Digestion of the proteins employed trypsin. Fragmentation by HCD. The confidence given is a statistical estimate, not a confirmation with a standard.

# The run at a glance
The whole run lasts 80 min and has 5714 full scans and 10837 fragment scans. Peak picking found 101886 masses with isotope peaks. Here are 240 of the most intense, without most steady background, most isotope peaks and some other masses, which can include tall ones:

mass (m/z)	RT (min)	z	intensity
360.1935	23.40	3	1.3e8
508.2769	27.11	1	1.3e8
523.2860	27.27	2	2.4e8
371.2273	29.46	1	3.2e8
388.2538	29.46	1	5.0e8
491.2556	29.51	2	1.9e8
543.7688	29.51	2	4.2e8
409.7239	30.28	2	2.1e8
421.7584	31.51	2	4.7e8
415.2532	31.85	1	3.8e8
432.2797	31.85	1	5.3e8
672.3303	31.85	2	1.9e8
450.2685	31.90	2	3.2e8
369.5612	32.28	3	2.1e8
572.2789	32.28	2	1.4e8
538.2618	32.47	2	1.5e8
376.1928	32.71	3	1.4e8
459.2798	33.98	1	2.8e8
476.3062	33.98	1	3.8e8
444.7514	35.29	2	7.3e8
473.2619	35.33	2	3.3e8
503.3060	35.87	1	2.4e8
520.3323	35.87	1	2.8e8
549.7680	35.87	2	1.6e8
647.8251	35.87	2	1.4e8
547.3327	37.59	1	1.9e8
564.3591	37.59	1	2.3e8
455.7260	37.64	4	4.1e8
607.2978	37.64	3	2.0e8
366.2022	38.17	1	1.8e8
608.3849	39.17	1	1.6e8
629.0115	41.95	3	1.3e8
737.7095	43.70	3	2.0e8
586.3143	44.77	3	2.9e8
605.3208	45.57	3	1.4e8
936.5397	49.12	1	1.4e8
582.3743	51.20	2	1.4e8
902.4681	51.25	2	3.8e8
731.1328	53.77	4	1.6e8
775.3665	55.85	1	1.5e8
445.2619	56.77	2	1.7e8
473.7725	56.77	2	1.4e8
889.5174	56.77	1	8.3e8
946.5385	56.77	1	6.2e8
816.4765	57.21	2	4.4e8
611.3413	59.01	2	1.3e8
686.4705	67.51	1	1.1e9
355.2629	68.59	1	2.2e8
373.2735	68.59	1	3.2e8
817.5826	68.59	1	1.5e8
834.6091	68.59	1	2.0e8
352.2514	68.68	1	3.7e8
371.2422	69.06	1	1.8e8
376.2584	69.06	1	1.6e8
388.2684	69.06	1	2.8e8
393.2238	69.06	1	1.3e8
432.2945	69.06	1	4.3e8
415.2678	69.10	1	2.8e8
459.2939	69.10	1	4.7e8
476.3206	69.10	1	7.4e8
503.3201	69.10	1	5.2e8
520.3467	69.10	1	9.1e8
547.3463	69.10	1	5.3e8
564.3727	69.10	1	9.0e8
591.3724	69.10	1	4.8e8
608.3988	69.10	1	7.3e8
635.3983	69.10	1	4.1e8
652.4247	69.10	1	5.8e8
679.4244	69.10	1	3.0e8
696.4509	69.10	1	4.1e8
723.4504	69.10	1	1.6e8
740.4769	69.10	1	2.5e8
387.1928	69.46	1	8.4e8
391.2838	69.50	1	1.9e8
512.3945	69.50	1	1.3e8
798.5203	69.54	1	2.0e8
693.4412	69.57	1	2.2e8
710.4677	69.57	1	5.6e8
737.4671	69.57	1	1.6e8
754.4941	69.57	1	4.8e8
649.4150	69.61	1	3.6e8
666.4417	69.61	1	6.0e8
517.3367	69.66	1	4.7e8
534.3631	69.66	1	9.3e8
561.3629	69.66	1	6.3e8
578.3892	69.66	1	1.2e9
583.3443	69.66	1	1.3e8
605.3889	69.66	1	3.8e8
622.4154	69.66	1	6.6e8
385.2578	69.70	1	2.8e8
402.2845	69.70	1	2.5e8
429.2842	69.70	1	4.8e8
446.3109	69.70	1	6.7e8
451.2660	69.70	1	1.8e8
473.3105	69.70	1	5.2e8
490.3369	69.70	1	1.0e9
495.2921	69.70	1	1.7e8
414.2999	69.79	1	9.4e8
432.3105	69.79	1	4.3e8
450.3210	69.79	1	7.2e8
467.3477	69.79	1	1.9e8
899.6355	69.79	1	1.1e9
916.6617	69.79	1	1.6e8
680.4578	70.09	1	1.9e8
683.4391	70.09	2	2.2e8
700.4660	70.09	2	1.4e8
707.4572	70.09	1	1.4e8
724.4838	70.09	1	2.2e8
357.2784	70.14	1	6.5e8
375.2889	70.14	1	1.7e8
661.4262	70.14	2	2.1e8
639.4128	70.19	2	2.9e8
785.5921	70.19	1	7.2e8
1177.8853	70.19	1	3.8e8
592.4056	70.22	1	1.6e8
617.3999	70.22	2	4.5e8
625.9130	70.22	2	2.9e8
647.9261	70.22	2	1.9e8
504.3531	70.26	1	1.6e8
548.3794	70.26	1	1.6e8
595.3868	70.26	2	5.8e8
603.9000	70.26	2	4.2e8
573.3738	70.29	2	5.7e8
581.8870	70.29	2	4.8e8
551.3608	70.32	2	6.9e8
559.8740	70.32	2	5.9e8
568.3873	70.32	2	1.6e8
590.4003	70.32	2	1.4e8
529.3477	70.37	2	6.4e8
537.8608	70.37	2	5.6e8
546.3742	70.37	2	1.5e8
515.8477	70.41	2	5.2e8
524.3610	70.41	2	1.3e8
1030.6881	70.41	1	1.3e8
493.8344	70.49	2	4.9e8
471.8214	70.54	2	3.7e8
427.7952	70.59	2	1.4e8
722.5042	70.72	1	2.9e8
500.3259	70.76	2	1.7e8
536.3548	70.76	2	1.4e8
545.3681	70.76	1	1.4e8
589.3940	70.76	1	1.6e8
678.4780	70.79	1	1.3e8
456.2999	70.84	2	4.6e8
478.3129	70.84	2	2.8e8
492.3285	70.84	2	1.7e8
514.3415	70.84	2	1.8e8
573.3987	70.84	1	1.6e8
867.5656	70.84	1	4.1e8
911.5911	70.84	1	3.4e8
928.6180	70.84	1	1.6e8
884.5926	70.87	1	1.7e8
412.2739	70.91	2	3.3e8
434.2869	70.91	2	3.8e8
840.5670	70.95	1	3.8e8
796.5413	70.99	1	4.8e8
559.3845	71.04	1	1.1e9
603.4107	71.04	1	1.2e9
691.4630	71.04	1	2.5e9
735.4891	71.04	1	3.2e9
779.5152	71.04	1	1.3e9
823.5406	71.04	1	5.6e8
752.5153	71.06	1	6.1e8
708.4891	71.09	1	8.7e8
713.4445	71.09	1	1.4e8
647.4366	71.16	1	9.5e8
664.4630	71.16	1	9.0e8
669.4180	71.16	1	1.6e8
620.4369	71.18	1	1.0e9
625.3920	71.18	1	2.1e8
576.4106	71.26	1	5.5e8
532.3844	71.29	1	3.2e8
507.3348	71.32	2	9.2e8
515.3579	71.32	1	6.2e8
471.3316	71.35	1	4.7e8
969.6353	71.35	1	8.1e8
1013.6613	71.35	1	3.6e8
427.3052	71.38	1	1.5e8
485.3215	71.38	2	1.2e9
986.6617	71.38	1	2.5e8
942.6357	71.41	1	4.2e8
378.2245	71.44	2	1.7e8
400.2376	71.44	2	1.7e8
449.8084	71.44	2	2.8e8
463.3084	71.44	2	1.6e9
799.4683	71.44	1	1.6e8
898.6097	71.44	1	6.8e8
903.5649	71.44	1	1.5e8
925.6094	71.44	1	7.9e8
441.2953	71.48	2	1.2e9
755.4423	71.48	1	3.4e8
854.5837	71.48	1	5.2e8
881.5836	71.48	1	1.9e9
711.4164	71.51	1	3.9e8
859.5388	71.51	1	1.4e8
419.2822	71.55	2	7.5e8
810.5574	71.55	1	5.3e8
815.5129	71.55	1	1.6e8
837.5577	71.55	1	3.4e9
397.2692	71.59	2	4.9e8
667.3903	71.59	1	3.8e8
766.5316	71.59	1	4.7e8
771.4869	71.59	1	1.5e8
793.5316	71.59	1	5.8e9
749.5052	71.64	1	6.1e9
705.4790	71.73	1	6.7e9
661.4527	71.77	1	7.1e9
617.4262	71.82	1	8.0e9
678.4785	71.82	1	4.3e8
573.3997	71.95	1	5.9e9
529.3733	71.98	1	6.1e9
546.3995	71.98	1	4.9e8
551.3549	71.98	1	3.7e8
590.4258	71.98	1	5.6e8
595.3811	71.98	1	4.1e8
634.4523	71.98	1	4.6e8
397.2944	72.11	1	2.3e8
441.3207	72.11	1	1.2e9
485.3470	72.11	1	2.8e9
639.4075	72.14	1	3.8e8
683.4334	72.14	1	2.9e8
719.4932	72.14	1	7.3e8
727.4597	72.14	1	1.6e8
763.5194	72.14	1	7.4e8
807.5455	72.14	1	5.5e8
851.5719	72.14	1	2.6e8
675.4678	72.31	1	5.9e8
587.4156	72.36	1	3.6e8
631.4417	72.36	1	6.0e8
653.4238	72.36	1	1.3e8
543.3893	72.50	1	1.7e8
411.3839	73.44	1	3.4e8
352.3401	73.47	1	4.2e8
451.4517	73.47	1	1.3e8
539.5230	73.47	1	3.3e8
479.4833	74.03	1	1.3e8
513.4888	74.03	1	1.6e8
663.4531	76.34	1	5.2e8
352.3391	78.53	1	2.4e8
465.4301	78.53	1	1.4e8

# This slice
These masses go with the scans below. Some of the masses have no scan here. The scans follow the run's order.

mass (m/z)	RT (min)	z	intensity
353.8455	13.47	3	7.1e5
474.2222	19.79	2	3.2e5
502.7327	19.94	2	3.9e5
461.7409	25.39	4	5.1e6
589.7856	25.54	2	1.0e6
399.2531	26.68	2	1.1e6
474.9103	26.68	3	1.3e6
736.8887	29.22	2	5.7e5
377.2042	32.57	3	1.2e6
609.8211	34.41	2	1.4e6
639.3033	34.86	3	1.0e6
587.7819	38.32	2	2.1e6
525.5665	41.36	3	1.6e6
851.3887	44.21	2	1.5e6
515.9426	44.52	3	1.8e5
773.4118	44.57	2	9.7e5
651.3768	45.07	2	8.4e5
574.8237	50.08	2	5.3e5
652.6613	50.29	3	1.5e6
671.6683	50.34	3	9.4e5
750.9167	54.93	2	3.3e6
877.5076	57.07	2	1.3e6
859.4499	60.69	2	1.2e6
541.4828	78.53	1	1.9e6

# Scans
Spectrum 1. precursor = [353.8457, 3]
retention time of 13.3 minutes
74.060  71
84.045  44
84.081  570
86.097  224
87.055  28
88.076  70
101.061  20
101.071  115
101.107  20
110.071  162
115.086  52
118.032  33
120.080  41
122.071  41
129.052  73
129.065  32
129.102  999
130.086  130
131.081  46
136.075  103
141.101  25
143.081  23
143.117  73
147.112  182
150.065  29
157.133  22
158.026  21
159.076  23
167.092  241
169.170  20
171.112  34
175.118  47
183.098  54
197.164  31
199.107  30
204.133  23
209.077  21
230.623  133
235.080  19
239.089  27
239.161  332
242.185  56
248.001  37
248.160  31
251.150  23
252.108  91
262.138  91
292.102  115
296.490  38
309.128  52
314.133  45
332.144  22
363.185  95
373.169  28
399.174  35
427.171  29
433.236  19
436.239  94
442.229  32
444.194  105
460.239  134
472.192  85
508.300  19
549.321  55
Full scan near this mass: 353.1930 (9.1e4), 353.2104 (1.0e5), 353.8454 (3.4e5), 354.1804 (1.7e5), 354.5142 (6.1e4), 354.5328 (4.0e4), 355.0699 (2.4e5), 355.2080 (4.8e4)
Fragment annotation: 129.102 y1-H2O, 84.081 imm(K-NH3), 167.092 a1, 147.112 y1, 110.071 imm(H), 460.239 y4, 230.623 y4(2+), 130.086 y1-NH3, 444.194 a4, 136.075 imm(Y), 363.185 y3, 252.108 b2, 262.138 y2, 472.192 b4, 74.060 y1(2+), 309.128 b3, 314.133 internal PTD, 442.229 y4-H2O, 101.107 imm(K)
Potential peptides:
- (cam)-HGGYKPTDK: 70%
- H(cam)GGYKPTDK: 5%

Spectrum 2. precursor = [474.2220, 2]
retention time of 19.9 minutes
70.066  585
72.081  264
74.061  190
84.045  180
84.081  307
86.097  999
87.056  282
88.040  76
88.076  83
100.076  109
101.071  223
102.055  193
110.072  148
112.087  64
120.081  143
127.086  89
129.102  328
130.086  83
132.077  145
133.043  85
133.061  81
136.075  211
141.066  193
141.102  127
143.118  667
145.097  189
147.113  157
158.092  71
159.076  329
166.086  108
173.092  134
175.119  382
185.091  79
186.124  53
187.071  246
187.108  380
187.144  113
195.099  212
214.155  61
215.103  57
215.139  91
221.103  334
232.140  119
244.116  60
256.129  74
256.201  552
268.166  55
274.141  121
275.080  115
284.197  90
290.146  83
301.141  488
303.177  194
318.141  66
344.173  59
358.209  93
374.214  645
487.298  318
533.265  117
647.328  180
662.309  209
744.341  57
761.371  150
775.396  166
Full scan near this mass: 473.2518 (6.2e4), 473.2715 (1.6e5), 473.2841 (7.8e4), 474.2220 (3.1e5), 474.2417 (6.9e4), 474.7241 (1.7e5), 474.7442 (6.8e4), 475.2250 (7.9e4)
Fragment annotation: 86.097 imm(L/I), 374.214 y4, 175.119 y1, 159.076 a2, 487.298 y5, 87.056 imm(N), 187.071 b2, 303.177 y3, 102.055 imm(E), 647.328 y6, 84.045 imm(E-H2O), 761.371 y7, 232.140 y2, 133.043 imm(C(cam)), 158.092 y1-NH3, 112.087 imm(R-NH3), 744.341 y7-NH3
Potential peptides:
- GENC(cam)IAAGR: 99%

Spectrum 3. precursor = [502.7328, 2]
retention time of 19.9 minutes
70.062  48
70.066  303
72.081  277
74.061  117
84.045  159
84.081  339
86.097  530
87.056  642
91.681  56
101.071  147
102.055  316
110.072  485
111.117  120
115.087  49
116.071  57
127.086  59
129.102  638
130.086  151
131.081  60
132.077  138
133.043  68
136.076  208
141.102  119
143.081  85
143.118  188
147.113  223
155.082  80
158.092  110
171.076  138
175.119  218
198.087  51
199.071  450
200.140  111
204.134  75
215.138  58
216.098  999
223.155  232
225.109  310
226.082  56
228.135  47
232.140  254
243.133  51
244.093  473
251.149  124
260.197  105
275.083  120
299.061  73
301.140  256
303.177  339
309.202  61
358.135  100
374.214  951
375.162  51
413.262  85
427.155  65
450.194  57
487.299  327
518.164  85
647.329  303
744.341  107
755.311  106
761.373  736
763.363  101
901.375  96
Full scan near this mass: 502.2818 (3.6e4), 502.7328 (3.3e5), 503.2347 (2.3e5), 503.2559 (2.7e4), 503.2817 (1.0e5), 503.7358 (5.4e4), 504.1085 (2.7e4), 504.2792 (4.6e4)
Against scan 2, the neutral mass is about 57.02 Da heavier. Recurring here: scan 2's y1, y2, y3, y4, y5, y6 and y7. Moved by the same mass: that scan's b2 to 244.093.
Fragment annotation: 216.098 a2, 374.214 y4, 761.373 y7, 87.056 a1, 86.097 imm(L/I), 244.093 b2, 303.177 y3, 487.299 y5, 102.055 imm(E), 647.329 y6, 232.140 y2, 175.119 y1, 84.045 imm(E-H2O), 275.083 internal NC(cam), 158.092 y1-NH3, 744.341 y7-NH3, 755.311 b7-H2O, 358.135 b3, 518.164 b4, 143.081 internal AA, 133.043 imm(C(cam)), 226.082 b2-H2O, 115.087 internal AA-CO
Potential peptides:
- (cam)-GENC(cam)IAAGR: 65%
- GE(cam)NC(cam)IAAGR: 5%

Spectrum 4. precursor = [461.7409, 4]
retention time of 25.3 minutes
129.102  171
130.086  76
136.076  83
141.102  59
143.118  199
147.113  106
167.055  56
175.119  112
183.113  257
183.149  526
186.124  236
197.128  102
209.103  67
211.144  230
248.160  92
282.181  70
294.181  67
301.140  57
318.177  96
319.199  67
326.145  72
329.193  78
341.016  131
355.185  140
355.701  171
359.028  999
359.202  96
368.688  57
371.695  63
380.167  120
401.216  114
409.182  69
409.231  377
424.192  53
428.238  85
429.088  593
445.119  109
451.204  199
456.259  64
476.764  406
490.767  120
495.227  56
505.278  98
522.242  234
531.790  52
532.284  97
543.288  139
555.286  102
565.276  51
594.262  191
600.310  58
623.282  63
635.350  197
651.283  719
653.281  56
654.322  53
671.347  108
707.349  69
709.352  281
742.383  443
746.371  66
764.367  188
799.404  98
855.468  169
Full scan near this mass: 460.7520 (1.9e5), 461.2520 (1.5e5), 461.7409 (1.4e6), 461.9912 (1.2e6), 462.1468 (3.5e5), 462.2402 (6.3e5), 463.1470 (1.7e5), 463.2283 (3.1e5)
Fragment annotation: 651.283 b6, 742.383 y7, 476.764 y9(2+), 522.242 b5, 451.204 b4, 764.367 b7, 129.102 y1-H2O, 855.468 y8, 543.288 y5, 380.167 b3, 401.216 y15(4+), 671.347 y6, 147.113 y1, 532.284 y10-NH3(2+), 318.177 y9(3+), 248.160 y2, 428.238 y8(2+), 130.086 y1-NH3, 326.145 b6(2+), 282.181 internal PLA, 409.182 internal HAAE, 319.199 y3, 456.259 y4, 371.695 y7(2+), 654.322 y6-NH3, 424.192 internal AQSH, 531.790 y10-H2O(2+)
Potential peptides:
- (cam)-GQHAAEIQPLAQSHATK: 65%
- GQH(cam)AAEIQPLAQSHATK: 10%

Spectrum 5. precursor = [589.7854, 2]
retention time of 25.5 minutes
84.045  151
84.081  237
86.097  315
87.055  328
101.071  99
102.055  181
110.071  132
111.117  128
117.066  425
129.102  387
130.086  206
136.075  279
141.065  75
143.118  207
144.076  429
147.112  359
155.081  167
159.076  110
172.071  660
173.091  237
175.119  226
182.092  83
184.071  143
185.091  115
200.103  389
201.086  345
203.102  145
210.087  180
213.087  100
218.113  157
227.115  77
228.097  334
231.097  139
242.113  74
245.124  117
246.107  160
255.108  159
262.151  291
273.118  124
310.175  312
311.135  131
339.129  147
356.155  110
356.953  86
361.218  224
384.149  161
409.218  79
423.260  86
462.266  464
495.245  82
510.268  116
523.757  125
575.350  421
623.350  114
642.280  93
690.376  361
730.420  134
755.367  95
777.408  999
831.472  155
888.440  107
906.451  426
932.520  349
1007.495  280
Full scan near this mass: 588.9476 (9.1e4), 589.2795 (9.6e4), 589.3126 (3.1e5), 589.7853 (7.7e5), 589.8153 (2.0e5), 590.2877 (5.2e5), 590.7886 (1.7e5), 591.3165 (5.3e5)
Fragment annotation: 777.408 y7, 172.071 b2, 462.266 y4, 144.076 a2, 906.451 y8, 575.350 y5, 690.376 y6, 87.055 a1, 86.097 imm(L/I), 262.151 y2, 1007.495 y9, 175.119 y1, 361.218 y3, 102.055 imm(E), 384.149 b4-H2O, 255.108 b3-H2O, 84.045 imm(E-H2O), 203.102 internal TE-CO, 231.097 internal TE, 523.757 y10-H2O(2+), 273.118 b3, 245.124 a3, 159.076 internal GT, 888.440 y8-H2O, 213.087 internal TE-H2O, 495.245 y9-H2O(2+), 141.065 internal GT-H2O
Potential peptides:
- (cam)-GGTESDLTVSR: 75%

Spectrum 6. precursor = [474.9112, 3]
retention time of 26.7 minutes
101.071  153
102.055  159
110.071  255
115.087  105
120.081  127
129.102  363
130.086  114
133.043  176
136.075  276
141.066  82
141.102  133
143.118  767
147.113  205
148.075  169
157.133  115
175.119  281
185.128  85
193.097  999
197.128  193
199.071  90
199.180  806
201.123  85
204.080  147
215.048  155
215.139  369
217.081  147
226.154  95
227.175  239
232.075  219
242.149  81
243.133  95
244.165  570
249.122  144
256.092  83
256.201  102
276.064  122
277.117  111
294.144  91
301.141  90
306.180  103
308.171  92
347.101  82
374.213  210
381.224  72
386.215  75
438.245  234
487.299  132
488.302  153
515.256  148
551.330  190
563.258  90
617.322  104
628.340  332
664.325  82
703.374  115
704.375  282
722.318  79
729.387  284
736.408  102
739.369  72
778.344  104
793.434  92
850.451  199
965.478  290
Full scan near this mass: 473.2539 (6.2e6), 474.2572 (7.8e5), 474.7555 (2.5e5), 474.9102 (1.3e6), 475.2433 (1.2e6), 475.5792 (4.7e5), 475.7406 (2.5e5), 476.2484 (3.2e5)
Fragment annotation: 199.180 a2, 244.165 y2, 129.102 y1-H2O, 965.478 y11, 110.071 imm(H), 227.175 b2, 438.245 y4, 147.113 y1, 850.451 y10, 551.330 y5, 133.043 imm(C(cam)), 130.086 y1-NH3, 736.408 y8, 226.154 y2-H2O, 308.171 internal LGH, 793.434 y9, 563.258 y12(2+), 347.101 internal AC(cam)D, 242.149 internal GAL, 381.224 y3
Potential peptides:
- IIAC(cam)DGGGGALGHPK: 99%

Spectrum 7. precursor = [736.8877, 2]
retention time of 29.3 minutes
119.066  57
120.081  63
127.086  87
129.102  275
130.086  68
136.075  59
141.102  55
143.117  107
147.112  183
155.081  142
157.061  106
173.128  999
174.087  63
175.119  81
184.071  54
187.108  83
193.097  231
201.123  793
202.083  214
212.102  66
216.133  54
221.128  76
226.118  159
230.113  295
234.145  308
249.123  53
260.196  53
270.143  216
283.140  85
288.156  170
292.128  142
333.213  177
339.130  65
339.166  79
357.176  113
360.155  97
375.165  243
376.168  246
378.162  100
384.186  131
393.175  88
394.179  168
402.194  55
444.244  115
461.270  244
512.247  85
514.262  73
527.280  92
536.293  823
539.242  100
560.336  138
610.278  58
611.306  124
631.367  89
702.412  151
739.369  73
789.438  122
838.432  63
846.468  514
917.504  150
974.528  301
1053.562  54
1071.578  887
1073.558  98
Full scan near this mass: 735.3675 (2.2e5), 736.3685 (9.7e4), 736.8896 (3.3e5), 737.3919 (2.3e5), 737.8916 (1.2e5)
Fragment annotation: 173.128 a2, 1071.578 y12, 536.293 y12(2+), 201.123 b2, 846.468 y9, 234.145 y2, 974.528 y11, 230.113 internal SAA, 129.102 y1-H2O, 461.270 y4, 270.143 b3-H2O, 202.083 internal SN, 147.112 y1, 333.213 y3, 288.156 b3, 226.118 internal PGA, 702.412 y7, 917.504 y10, 155.081 internal PG, 560.336 y5, 384.186 b4-H2O, 789.438 y8, 444.244 y4-NH3, 539.242 b6-NH3, 527.280 y12-H2O(2+), 631.367 y6, 127.086 internal PG-CO, 283.140 internal PGAG, 187.108 internal VS, 130.086 y1-NH3, 212.102 internal NP, 174.087 internal SN-CO, 610.278 b7-NH3, 402.194 b4, 184.071 internal SN-H2O, 216.133 y2-H2O, 1053.562 y12-H2O
Potential peptides:
- SLSNPGAGSAAVQVSK: 99%

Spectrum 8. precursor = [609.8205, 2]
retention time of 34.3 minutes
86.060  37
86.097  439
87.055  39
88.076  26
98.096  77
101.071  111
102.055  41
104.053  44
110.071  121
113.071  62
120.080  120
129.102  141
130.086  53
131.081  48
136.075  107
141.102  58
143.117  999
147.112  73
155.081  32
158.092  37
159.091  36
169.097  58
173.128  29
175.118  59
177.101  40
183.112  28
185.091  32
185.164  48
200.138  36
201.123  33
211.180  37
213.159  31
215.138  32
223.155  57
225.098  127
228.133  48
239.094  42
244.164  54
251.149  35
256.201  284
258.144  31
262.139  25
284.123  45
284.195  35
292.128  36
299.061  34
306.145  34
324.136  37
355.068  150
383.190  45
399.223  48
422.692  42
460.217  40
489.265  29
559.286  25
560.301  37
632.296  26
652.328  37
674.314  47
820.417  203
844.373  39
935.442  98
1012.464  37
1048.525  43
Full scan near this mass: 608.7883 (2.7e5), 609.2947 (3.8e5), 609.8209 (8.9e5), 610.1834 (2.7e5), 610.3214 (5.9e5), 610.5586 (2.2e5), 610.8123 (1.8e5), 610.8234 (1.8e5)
Fragment annotation: 143.117 a1, 86.097 imm(L/I), 256.201 a2, 820.417 y7, 129.102 y1-H2O, 101.071 imm(Q), 136.075 imm(Y), 935.442 y8, 147.112 y1, 141.102 internal PA-CO, 169.097 internal PA, 130.086 y1-NH3, 399.223 b3, 228.133 internal QV, 674.314 internal PAYQVD, 284.123 internal DPA, 1048.525 y9, 460.217 internal PAYQ, 652.328 y5, 200.138 internal QV-CO, 292.128 internal YQ, 284.195 b2, 489.265 y4, 262.139 y2, 559.286 internal PAYQV
Potential peptides:
- (cam)-ILDPAYQVDK: 90%

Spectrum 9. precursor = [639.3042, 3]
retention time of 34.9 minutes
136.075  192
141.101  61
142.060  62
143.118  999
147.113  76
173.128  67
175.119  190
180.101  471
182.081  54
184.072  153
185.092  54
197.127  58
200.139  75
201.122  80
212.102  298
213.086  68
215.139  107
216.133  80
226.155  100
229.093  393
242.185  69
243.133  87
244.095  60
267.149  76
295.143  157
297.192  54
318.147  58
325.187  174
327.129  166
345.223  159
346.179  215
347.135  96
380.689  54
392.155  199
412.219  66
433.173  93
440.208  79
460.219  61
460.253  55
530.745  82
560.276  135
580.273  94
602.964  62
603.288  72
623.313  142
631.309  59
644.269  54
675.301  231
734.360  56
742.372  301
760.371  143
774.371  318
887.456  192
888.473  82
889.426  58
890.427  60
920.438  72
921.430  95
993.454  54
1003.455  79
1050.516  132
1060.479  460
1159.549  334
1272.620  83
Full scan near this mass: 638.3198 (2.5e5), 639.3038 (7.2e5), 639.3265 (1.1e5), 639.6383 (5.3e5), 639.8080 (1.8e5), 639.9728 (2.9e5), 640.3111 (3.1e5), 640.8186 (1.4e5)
Fragment annotation: 143.118 a1, 1060.479 y9, 1159.549 y10, 742.372 y13(2+), 212.102 internal PN, 136.075 imm(Y), 175.119 y1, 325.187 internal PNI, 327.129 internal DPN, 345.223 y3, 760.371 y6, 623.313 y5, 580.273 y10(2+), 433.173 b3, 1272.620 y11, 530.745 y9(2+), 1003.455 y8, 213.086 internal DP, 244.095 internal NE, 318.147 b2, 460.253 y4, 380.689 y6(2+), 185.092 internal DP-CO, 644.269 b5
Potential peptides:
- (cam)-IM(ox)DPNIVGNEHYDVAR: 85%

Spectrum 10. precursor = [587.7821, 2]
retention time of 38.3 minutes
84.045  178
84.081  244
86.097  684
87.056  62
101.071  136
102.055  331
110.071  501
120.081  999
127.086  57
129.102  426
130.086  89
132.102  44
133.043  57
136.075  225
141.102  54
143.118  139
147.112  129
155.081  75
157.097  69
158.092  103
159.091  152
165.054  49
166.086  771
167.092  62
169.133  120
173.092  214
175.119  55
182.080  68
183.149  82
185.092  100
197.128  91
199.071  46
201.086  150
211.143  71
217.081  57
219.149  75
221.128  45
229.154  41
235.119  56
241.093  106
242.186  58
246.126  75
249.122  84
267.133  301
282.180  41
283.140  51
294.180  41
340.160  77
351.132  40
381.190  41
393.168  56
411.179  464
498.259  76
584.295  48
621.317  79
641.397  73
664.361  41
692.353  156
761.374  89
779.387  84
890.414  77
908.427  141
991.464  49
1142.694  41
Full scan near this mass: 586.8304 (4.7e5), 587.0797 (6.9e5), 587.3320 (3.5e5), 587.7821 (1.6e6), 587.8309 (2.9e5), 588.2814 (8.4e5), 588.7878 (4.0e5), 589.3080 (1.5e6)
Fragment annotation: 120.081 imm(F), 166.086 y1, 86.097 imm(L/I), 110.071 imm(H), 411.179 b3, 102.055 imm(E), 267.133 y2, 84.045 imm(E-H2O), 692.353 b6, 908.427 b8, 761.374 b7-H2O, 779.387 b7, 249.122 y2-H2O, 183.149 internal PL-CO, 621.317 b5, 890.414 b8-H2O, 246.126 a2, 211.143 internal PL, 133.043 a1, 217.081 internal SE, 235.119 internal HP, 393.168 b3-H2O, 991.464 b9-H2O, 199.071 internal SE-H2O, 664.361 a6, 381.190 b7-H2O(2+), 282.180 internal PLA
Potential peptides:
- C(cam)LHPLASETF: 99%

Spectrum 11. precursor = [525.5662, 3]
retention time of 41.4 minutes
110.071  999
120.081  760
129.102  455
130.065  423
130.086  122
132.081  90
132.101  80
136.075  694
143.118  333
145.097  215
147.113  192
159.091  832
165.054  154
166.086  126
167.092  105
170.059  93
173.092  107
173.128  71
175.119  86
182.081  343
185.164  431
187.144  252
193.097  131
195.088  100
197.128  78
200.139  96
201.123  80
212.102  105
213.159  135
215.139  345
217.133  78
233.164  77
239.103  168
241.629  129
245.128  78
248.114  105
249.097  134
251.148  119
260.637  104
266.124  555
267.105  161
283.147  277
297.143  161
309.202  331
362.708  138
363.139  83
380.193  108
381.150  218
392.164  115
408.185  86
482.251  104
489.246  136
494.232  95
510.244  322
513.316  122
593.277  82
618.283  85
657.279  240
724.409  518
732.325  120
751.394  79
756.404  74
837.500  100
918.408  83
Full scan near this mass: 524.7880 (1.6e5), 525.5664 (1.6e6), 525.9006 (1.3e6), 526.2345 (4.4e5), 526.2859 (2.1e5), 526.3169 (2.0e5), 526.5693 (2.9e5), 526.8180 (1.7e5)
Fragment annotation: 110.071 imm(H), 159.091 imm(W), 120.081 imm(F), 136.075 imm(Y), 266.124 b3, 182.081 y1, 510.244 b5, 657.279 b6, 381.150 internal NEH, 239.103 y2, 489.246 y4, 732.325 y6, 251.148 internal HL, 392.164 internal PFM(ox), 380.193 internal EHL, 248.114 b3-H2O, 167.092 internal GH-CO, 482.251 a5, 195.088 internal GH, 494.232 internal NEHL, 618.283 y5, 918.408 y7, 363.139 internal NEH-H2O, 593.277 b6-CH4SO, 245.128 y4(2+)
Potential peptides:
- AGHPFM(ox)WNEHLGY: 99%

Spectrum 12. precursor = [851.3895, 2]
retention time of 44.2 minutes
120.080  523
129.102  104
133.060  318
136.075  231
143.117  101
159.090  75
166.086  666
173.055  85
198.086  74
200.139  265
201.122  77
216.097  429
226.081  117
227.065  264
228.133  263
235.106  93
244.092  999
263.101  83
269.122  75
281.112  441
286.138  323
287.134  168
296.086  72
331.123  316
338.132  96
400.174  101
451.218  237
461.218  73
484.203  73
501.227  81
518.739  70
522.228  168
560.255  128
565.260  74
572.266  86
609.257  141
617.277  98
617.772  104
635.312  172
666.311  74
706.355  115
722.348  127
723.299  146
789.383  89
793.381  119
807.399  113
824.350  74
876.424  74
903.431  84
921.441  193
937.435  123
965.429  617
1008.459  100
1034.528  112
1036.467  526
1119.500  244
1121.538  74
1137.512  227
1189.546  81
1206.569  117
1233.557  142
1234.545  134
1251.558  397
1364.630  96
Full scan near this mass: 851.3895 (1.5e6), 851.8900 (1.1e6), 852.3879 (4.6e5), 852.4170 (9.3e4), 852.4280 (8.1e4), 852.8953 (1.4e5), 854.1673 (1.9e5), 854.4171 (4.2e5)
Fragment annotation: 244.092 b2, 166.086 y1, 965.429 b9, 1036.467 b10, 120.080 imm(F), 281.112 y2, 216.097 a2, 1251.558 b12, 286.138 internal LGD, 331.123 b3, 200.139 internal NL-CO, 227.065 b2-NH3, 228.133 internal NL, 1119.500 b11-H2O, 451.218 y4, 1137.512 b11, 635.312 internal PASHEI, 287.134 internal ATN, 522.228 internal PASHE, 723.299 b7, 1233.557 b12-H2O, 560.255 b11-H2O(2+), 937.435 a9, 226.081 b2-H2O, 617.772 b12-NH3(2+), 617.277 b12-H2O(2+), 1364.630 b13, 338.132 y3, 173.055 internal GD, 263.101 y2-H2O, 269.122 internal ATN-H2O, 666.311 y6, 565.260 y5, 518.739 b10(2+)
Potential peptides:
- DQSPASHEIATNLGDF: 99%

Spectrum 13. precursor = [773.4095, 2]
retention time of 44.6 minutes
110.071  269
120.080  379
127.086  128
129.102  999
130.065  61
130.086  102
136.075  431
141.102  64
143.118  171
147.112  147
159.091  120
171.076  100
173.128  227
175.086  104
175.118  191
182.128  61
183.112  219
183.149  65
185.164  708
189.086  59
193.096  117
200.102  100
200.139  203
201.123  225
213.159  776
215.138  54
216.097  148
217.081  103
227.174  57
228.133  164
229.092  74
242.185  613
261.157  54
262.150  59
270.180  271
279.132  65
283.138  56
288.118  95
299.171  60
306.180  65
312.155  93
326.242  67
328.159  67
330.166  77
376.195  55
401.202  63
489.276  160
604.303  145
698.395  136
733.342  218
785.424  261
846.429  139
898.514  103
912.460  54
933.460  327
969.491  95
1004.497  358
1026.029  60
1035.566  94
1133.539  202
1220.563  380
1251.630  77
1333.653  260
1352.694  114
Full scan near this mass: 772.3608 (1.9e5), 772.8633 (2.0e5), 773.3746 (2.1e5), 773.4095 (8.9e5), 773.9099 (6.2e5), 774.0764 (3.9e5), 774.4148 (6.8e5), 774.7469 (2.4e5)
Fragment annotation: 213.159 b2, 185.164 a2, 1220.563 y11, 1004.497 y9, 933.460 y8, 1333.653 y12, 733.342 y6, 1133.539 y10, 175.118 y1, 489.276 y4, 604.303 y5, 846.429 y7, 288.118 internal SEA, 312.155 internal LSE-H2O, 330.166 internal LSE, 326.242 b3, 401.202 internal LSEA, 262.150 y2, 376.195 y3
Potential peptides:
- LVLSEASLEDLNSR: 99%

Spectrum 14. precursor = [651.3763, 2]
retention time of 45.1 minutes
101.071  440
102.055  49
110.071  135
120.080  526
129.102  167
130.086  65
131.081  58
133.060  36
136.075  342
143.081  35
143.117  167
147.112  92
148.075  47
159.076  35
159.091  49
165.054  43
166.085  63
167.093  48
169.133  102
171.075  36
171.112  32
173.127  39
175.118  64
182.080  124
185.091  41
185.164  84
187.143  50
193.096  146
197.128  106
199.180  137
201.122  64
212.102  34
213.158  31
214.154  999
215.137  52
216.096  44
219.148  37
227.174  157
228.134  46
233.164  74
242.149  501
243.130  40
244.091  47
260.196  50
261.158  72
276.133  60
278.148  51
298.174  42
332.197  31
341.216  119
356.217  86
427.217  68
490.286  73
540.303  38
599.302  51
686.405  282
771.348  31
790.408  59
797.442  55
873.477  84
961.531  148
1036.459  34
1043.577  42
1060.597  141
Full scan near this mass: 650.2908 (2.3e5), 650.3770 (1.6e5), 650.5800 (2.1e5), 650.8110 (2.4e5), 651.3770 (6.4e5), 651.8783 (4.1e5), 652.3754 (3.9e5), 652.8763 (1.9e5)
Fragment annotation: 214.154 a2, 120.080 imm(F), 242.149 b2, 101.071 a1, 686.405 y6, 129.102 y1-H2O, 961.531 y8, 1060.597 y9, 341.216 b3, 197.128 internal PV, 169.133 internal PV-CO, 147.112 y1, 185.164 internal LV-CO, 490.286 y4, 427.217 internal PVTE, 130.086 y1-NH3, 201.122 internal VT, 276.133 internal FQ, 797.442 y7-NH3, 215.137 internal EL-CO, 260.196 y2, 102.055 imm(E), 298.174 internal PVT, 1043.577 y9-NH3, 243.130 internal EL, 173.127 internal VT-CO, 540.303 internal PVTEL, 213.158 internal LV
Potential peptides:
- (cam)-ALVFQPVTELK: 60%

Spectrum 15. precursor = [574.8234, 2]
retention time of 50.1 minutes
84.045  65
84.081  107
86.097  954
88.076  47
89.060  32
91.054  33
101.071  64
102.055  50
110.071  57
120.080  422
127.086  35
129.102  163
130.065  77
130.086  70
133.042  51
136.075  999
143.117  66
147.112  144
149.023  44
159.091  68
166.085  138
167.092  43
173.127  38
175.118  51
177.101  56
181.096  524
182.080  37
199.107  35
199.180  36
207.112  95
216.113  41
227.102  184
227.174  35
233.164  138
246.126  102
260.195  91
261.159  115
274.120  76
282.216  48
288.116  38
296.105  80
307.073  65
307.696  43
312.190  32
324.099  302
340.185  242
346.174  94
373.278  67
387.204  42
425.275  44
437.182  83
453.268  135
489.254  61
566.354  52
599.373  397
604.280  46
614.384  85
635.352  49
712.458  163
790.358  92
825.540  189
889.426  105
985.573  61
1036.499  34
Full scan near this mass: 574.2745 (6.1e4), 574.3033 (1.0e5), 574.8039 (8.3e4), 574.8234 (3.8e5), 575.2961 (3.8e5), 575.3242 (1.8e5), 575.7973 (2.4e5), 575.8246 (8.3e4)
Fragment annotation: 136.075 imm(Y), 86.097 imm(L/I), 599.373 y5, 324.099 b2, 340.185 internal LPE, 825.540 y7, 227.102 internal PE, 712.458 y6, 129.102 y1-H2O, 147.112 y1, 453.268 internal LLPE, 84.081 imm(K-NH3), 246.126 internal C(cam)L-CO, 260.195 y2, 437.182 b3, 296.105 a2, 274.120 internal C(cam)L, 130.086 y1-NH3, 373.278 y3, 84.045 imm(E-H2O), 985.573 y8, 133.042 imm(C(cam)), 102.055 imm(E), 387.204 internal C(cam)LL, 199.180 internal LL-CO, 227.174 internal LL, 199.107 internal PE-CO
Potential peptides:
- YC(cam)LLPEILK: 99%
Probable co-eluting peptide: IFVWDWQR/2 at m/z 575.30, with 175.118 y1, 261.159 b2, 489.254 y3, 604.280 y4, 790.358 y5, 889.426 y6, 1036.499 y7

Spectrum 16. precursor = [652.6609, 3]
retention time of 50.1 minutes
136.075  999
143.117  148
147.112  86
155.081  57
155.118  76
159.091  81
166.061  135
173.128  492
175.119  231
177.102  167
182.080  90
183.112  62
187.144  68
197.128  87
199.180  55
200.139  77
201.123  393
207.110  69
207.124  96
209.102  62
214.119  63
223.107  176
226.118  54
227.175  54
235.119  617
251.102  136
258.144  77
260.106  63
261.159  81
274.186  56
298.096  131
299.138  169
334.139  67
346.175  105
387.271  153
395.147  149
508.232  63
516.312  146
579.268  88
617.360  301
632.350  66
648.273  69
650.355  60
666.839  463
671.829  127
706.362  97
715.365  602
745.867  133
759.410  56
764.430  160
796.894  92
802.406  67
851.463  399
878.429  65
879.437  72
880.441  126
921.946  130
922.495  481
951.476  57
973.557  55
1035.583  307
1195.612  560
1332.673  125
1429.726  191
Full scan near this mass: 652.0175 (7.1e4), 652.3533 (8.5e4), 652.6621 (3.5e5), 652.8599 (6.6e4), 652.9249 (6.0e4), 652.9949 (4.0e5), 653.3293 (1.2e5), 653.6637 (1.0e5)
Fragment annotation: 136.075 imm(Y), 235.119 internal PH, 715.365 y12(2+), 1195.612 y10, 173.128 a2, 922.495 y8, 666.839 y11(2+), 851.463 y7, 201.123 b2, 1035.583 y9, 617.360 y5, 175.119 y1, 1429.726 y12, 223.107 internal SY-CO, 764.430 y6, 387.271 y3, 395.147 internal PHC(cam), 516.312 y4, 251.102 internal SY, 298.096 internal HC(cam), 921.946 y15(2+), 1332.673 y11, 346.175 b3-H2O, 706.362 y12-H2O(2+), 207.124 internal PH-CO, 796.894 y13(2+), 579.268 internal PHC(cam)LA, 878.429 y14(2+), 508.232 internal PHC(cam)L, 183.112 b2-H2O, 274.186 y2
Potential peptides:
- LSYYPHC(cam)LASFTELVR: 99%

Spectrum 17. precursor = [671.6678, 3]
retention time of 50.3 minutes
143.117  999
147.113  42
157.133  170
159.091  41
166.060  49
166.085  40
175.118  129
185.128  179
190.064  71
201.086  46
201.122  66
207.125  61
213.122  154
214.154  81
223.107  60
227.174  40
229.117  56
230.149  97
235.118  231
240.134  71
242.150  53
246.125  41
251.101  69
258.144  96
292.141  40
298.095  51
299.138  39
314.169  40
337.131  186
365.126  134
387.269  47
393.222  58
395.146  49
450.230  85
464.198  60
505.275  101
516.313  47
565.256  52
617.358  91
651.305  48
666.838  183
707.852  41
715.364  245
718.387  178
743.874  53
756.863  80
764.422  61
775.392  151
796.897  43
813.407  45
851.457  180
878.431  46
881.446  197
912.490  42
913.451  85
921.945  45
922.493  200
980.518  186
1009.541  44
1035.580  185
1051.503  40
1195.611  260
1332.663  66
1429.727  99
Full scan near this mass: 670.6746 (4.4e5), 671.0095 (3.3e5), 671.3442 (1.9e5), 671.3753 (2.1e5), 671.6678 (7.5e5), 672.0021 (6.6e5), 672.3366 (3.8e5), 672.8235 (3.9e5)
Fragment annotation: no ion series assigned
Potential peptides: unassigned

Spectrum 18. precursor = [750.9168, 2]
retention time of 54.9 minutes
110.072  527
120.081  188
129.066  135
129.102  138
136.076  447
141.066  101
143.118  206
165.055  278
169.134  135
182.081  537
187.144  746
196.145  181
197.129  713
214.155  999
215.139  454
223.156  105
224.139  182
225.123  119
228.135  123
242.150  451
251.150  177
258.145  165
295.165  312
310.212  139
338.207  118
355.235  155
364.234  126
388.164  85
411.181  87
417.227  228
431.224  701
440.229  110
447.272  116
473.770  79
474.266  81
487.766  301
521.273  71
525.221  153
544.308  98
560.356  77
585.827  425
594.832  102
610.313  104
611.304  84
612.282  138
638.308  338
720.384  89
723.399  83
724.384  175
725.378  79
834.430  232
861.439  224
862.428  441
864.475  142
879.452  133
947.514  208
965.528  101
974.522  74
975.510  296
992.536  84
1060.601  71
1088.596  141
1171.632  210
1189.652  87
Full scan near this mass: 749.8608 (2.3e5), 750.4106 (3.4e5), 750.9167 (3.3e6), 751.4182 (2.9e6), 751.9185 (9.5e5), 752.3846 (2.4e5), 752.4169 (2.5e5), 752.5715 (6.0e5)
Fragment annotation: 214.155 a2, 187.144 internal IT-CO, 197.129 internal IT-H2O, 431.224 b7-H2O(2+), 182.081 y1, 110.072 imm(H), 215.139 internal IT, 242.150 b2, 136.076 imm(Y), 862.428 b7-NH3, 295.165 y2, 487.766 b8-H2O(2+), 975.510 b8-NH3, 861.439 b7-H2O, 224.139 b2-H2O, 251.150 internal LH, 724.384 b6-H2O, 355.235 b3, 525.221 internal NC(cam)LH, 1088.596 b9-NH3, 612.282 b5-NH3, 879.452 b7, 364.234 internal LHI, 228.135 internal LN, 225.123 b2-NH3, 338.207 b3-NH3, 440.229 b7(2+), 223.156 internal LH-CO, 594.832 b10-H2O(2+), 544.308 b9-H2O(2+), 411.181 internal C(cam)LH, 388.164 internal LNC(cam), 611.304 b5-H2O, 992.536 b8, 974.522 b8-H2O
Potential peptides:
- QLLNC(cam)LHIITLY: 99%

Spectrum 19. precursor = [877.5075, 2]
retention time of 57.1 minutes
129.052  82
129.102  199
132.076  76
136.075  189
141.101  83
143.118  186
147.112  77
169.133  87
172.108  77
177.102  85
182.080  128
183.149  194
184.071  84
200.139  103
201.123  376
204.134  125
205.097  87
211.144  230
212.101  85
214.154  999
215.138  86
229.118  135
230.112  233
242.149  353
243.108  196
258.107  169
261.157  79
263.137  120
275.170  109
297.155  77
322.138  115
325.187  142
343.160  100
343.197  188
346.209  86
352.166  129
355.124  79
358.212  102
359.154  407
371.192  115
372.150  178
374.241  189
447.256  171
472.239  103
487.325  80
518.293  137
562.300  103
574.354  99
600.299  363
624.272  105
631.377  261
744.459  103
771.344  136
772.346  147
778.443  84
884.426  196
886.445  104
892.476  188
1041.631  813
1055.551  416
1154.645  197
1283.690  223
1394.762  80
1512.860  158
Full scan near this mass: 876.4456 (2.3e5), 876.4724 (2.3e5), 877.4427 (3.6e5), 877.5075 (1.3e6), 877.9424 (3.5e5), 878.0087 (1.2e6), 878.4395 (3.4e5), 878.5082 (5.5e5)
Fragment annotation: 214.154 a2, 1041.631 y11, 359.154 internal TQE, 600.299 b5, 242.149 b2, 631.377 y7, 129.102 y1-H2O, 374.241 y4, 343.197 b3, 1512.860 y15, 325.187 b3-H2O, 204.134 y2, 371.192 internal QEL, 744.459 y8, 472.239 internal ITQE, 574.354 y6, 487.325 y5, 147.112 y1
Potential peptides:
- (cam)-AITQELPSLLGSIGLGK: 50%
- (cam)-AITQELPSLLGSLGLGK: 20%

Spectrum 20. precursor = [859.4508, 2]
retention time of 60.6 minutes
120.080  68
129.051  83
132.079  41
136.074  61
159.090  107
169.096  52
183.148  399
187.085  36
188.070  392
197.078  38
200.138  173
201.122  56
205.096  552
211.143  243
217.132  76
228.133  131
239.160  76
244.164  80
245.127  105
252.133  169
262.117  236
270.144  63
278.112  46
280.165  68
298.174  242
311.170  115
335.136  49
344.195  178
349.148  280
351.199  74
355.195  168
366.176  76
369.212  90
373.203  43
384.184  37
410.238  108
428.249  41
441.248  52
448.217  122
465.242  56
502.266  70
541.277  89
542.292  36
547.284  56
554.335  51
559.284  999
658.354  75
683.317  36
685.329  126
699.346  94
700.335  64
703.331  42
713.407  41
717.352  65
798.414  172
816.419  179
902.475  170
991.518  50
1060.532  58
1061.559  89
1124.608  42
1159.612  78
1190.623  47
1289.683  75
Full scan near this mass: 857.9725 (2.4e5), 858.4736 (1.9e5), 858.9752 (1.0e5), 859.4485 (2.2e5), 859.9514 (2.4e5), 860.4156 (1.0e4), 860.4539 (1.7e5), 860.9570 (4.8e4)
Fragment annotation: 559.284 y5, 205.096 y1, 183.148 internal PI-CO, 349.148 y3, 211.143 internal PI, 298.174 internal TVP, 262.117 y2, 816.419 b8, 344.195 internal VPF, 798.414 b8-H2O, 902.475 y8, 252.133 internal PAT-H2O, 355.195 internal PISG, 448.217 b4, 159.090 imm(W), 245.127 internal PF, 699.346 b7-H2O, 369.212 internal PATV, 541.277 y5-H2O, 1159.612 b11, 217.132 internal PF-CO, 658.354 y6, 120.080 imm(F), 280.165 internal TVP-H2O, 717.352 b7, 270.144 internal PAT, 136.074 imm(Y), 1060.532 b10, 201.122 internal TV, 441.248 internal PFVP, 169.096 internal PA, 335.136 internal GYN, 278.112 internal YN, 384.184 internal NPAT, 187.085 y1-H2O
Potential peptides:
- IGYNPATVPFVPISGW: 99%

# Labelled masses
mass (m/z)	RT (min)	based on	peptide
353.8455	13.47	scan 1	(cam)-HGGYKPTDK (uncertain)
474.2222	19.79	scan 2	GENC(cam)IAAGR
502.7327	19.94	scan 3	(cam)-GENC(cam)IAAGR (uncertain)
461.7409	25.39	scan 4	(cam)-GQHAAEIQPLAQSHATK (uncertain)
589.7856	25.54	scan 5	(cam)-GGTESDLTVSR (uncertain)
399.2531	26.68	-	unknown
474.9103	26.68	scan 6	IIAC(cam)DGGGGALGHPK
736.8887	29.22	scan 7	SLSNPGAGSAAVQVSK
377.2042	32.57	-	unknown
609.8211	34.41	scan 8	(cam)-ILDPAYQVDK
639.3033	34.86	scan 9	(cam)-IM(ox)DPNIVGNEHYDVAR
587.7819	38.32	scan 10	C(cam)LHPLASETF
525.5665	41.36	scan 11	AGHPFM(ox)WNEHLGY
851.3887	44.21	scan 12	DQSPASHEIATNLGDF
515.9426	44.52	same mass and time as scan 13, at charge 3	LVLSEASLEDLNSR
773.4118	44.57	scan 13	LVLSEASLEDLNSR
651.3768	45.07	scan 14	(cam)-ALVFQPVTELK (uncertain)
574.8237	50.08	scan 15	YC(cam)LLPEILK
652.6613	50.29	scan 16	LSYYPHC(cam)LASFTELVR
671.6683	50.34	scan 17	unknown
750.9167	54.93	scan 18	QLLNC(cam)LHIITLY
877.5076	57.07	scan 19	(cam)-AITQELPSLLGSIGLGK (uncertain)
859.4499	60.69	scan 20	IGYNPATVPFVPISGW
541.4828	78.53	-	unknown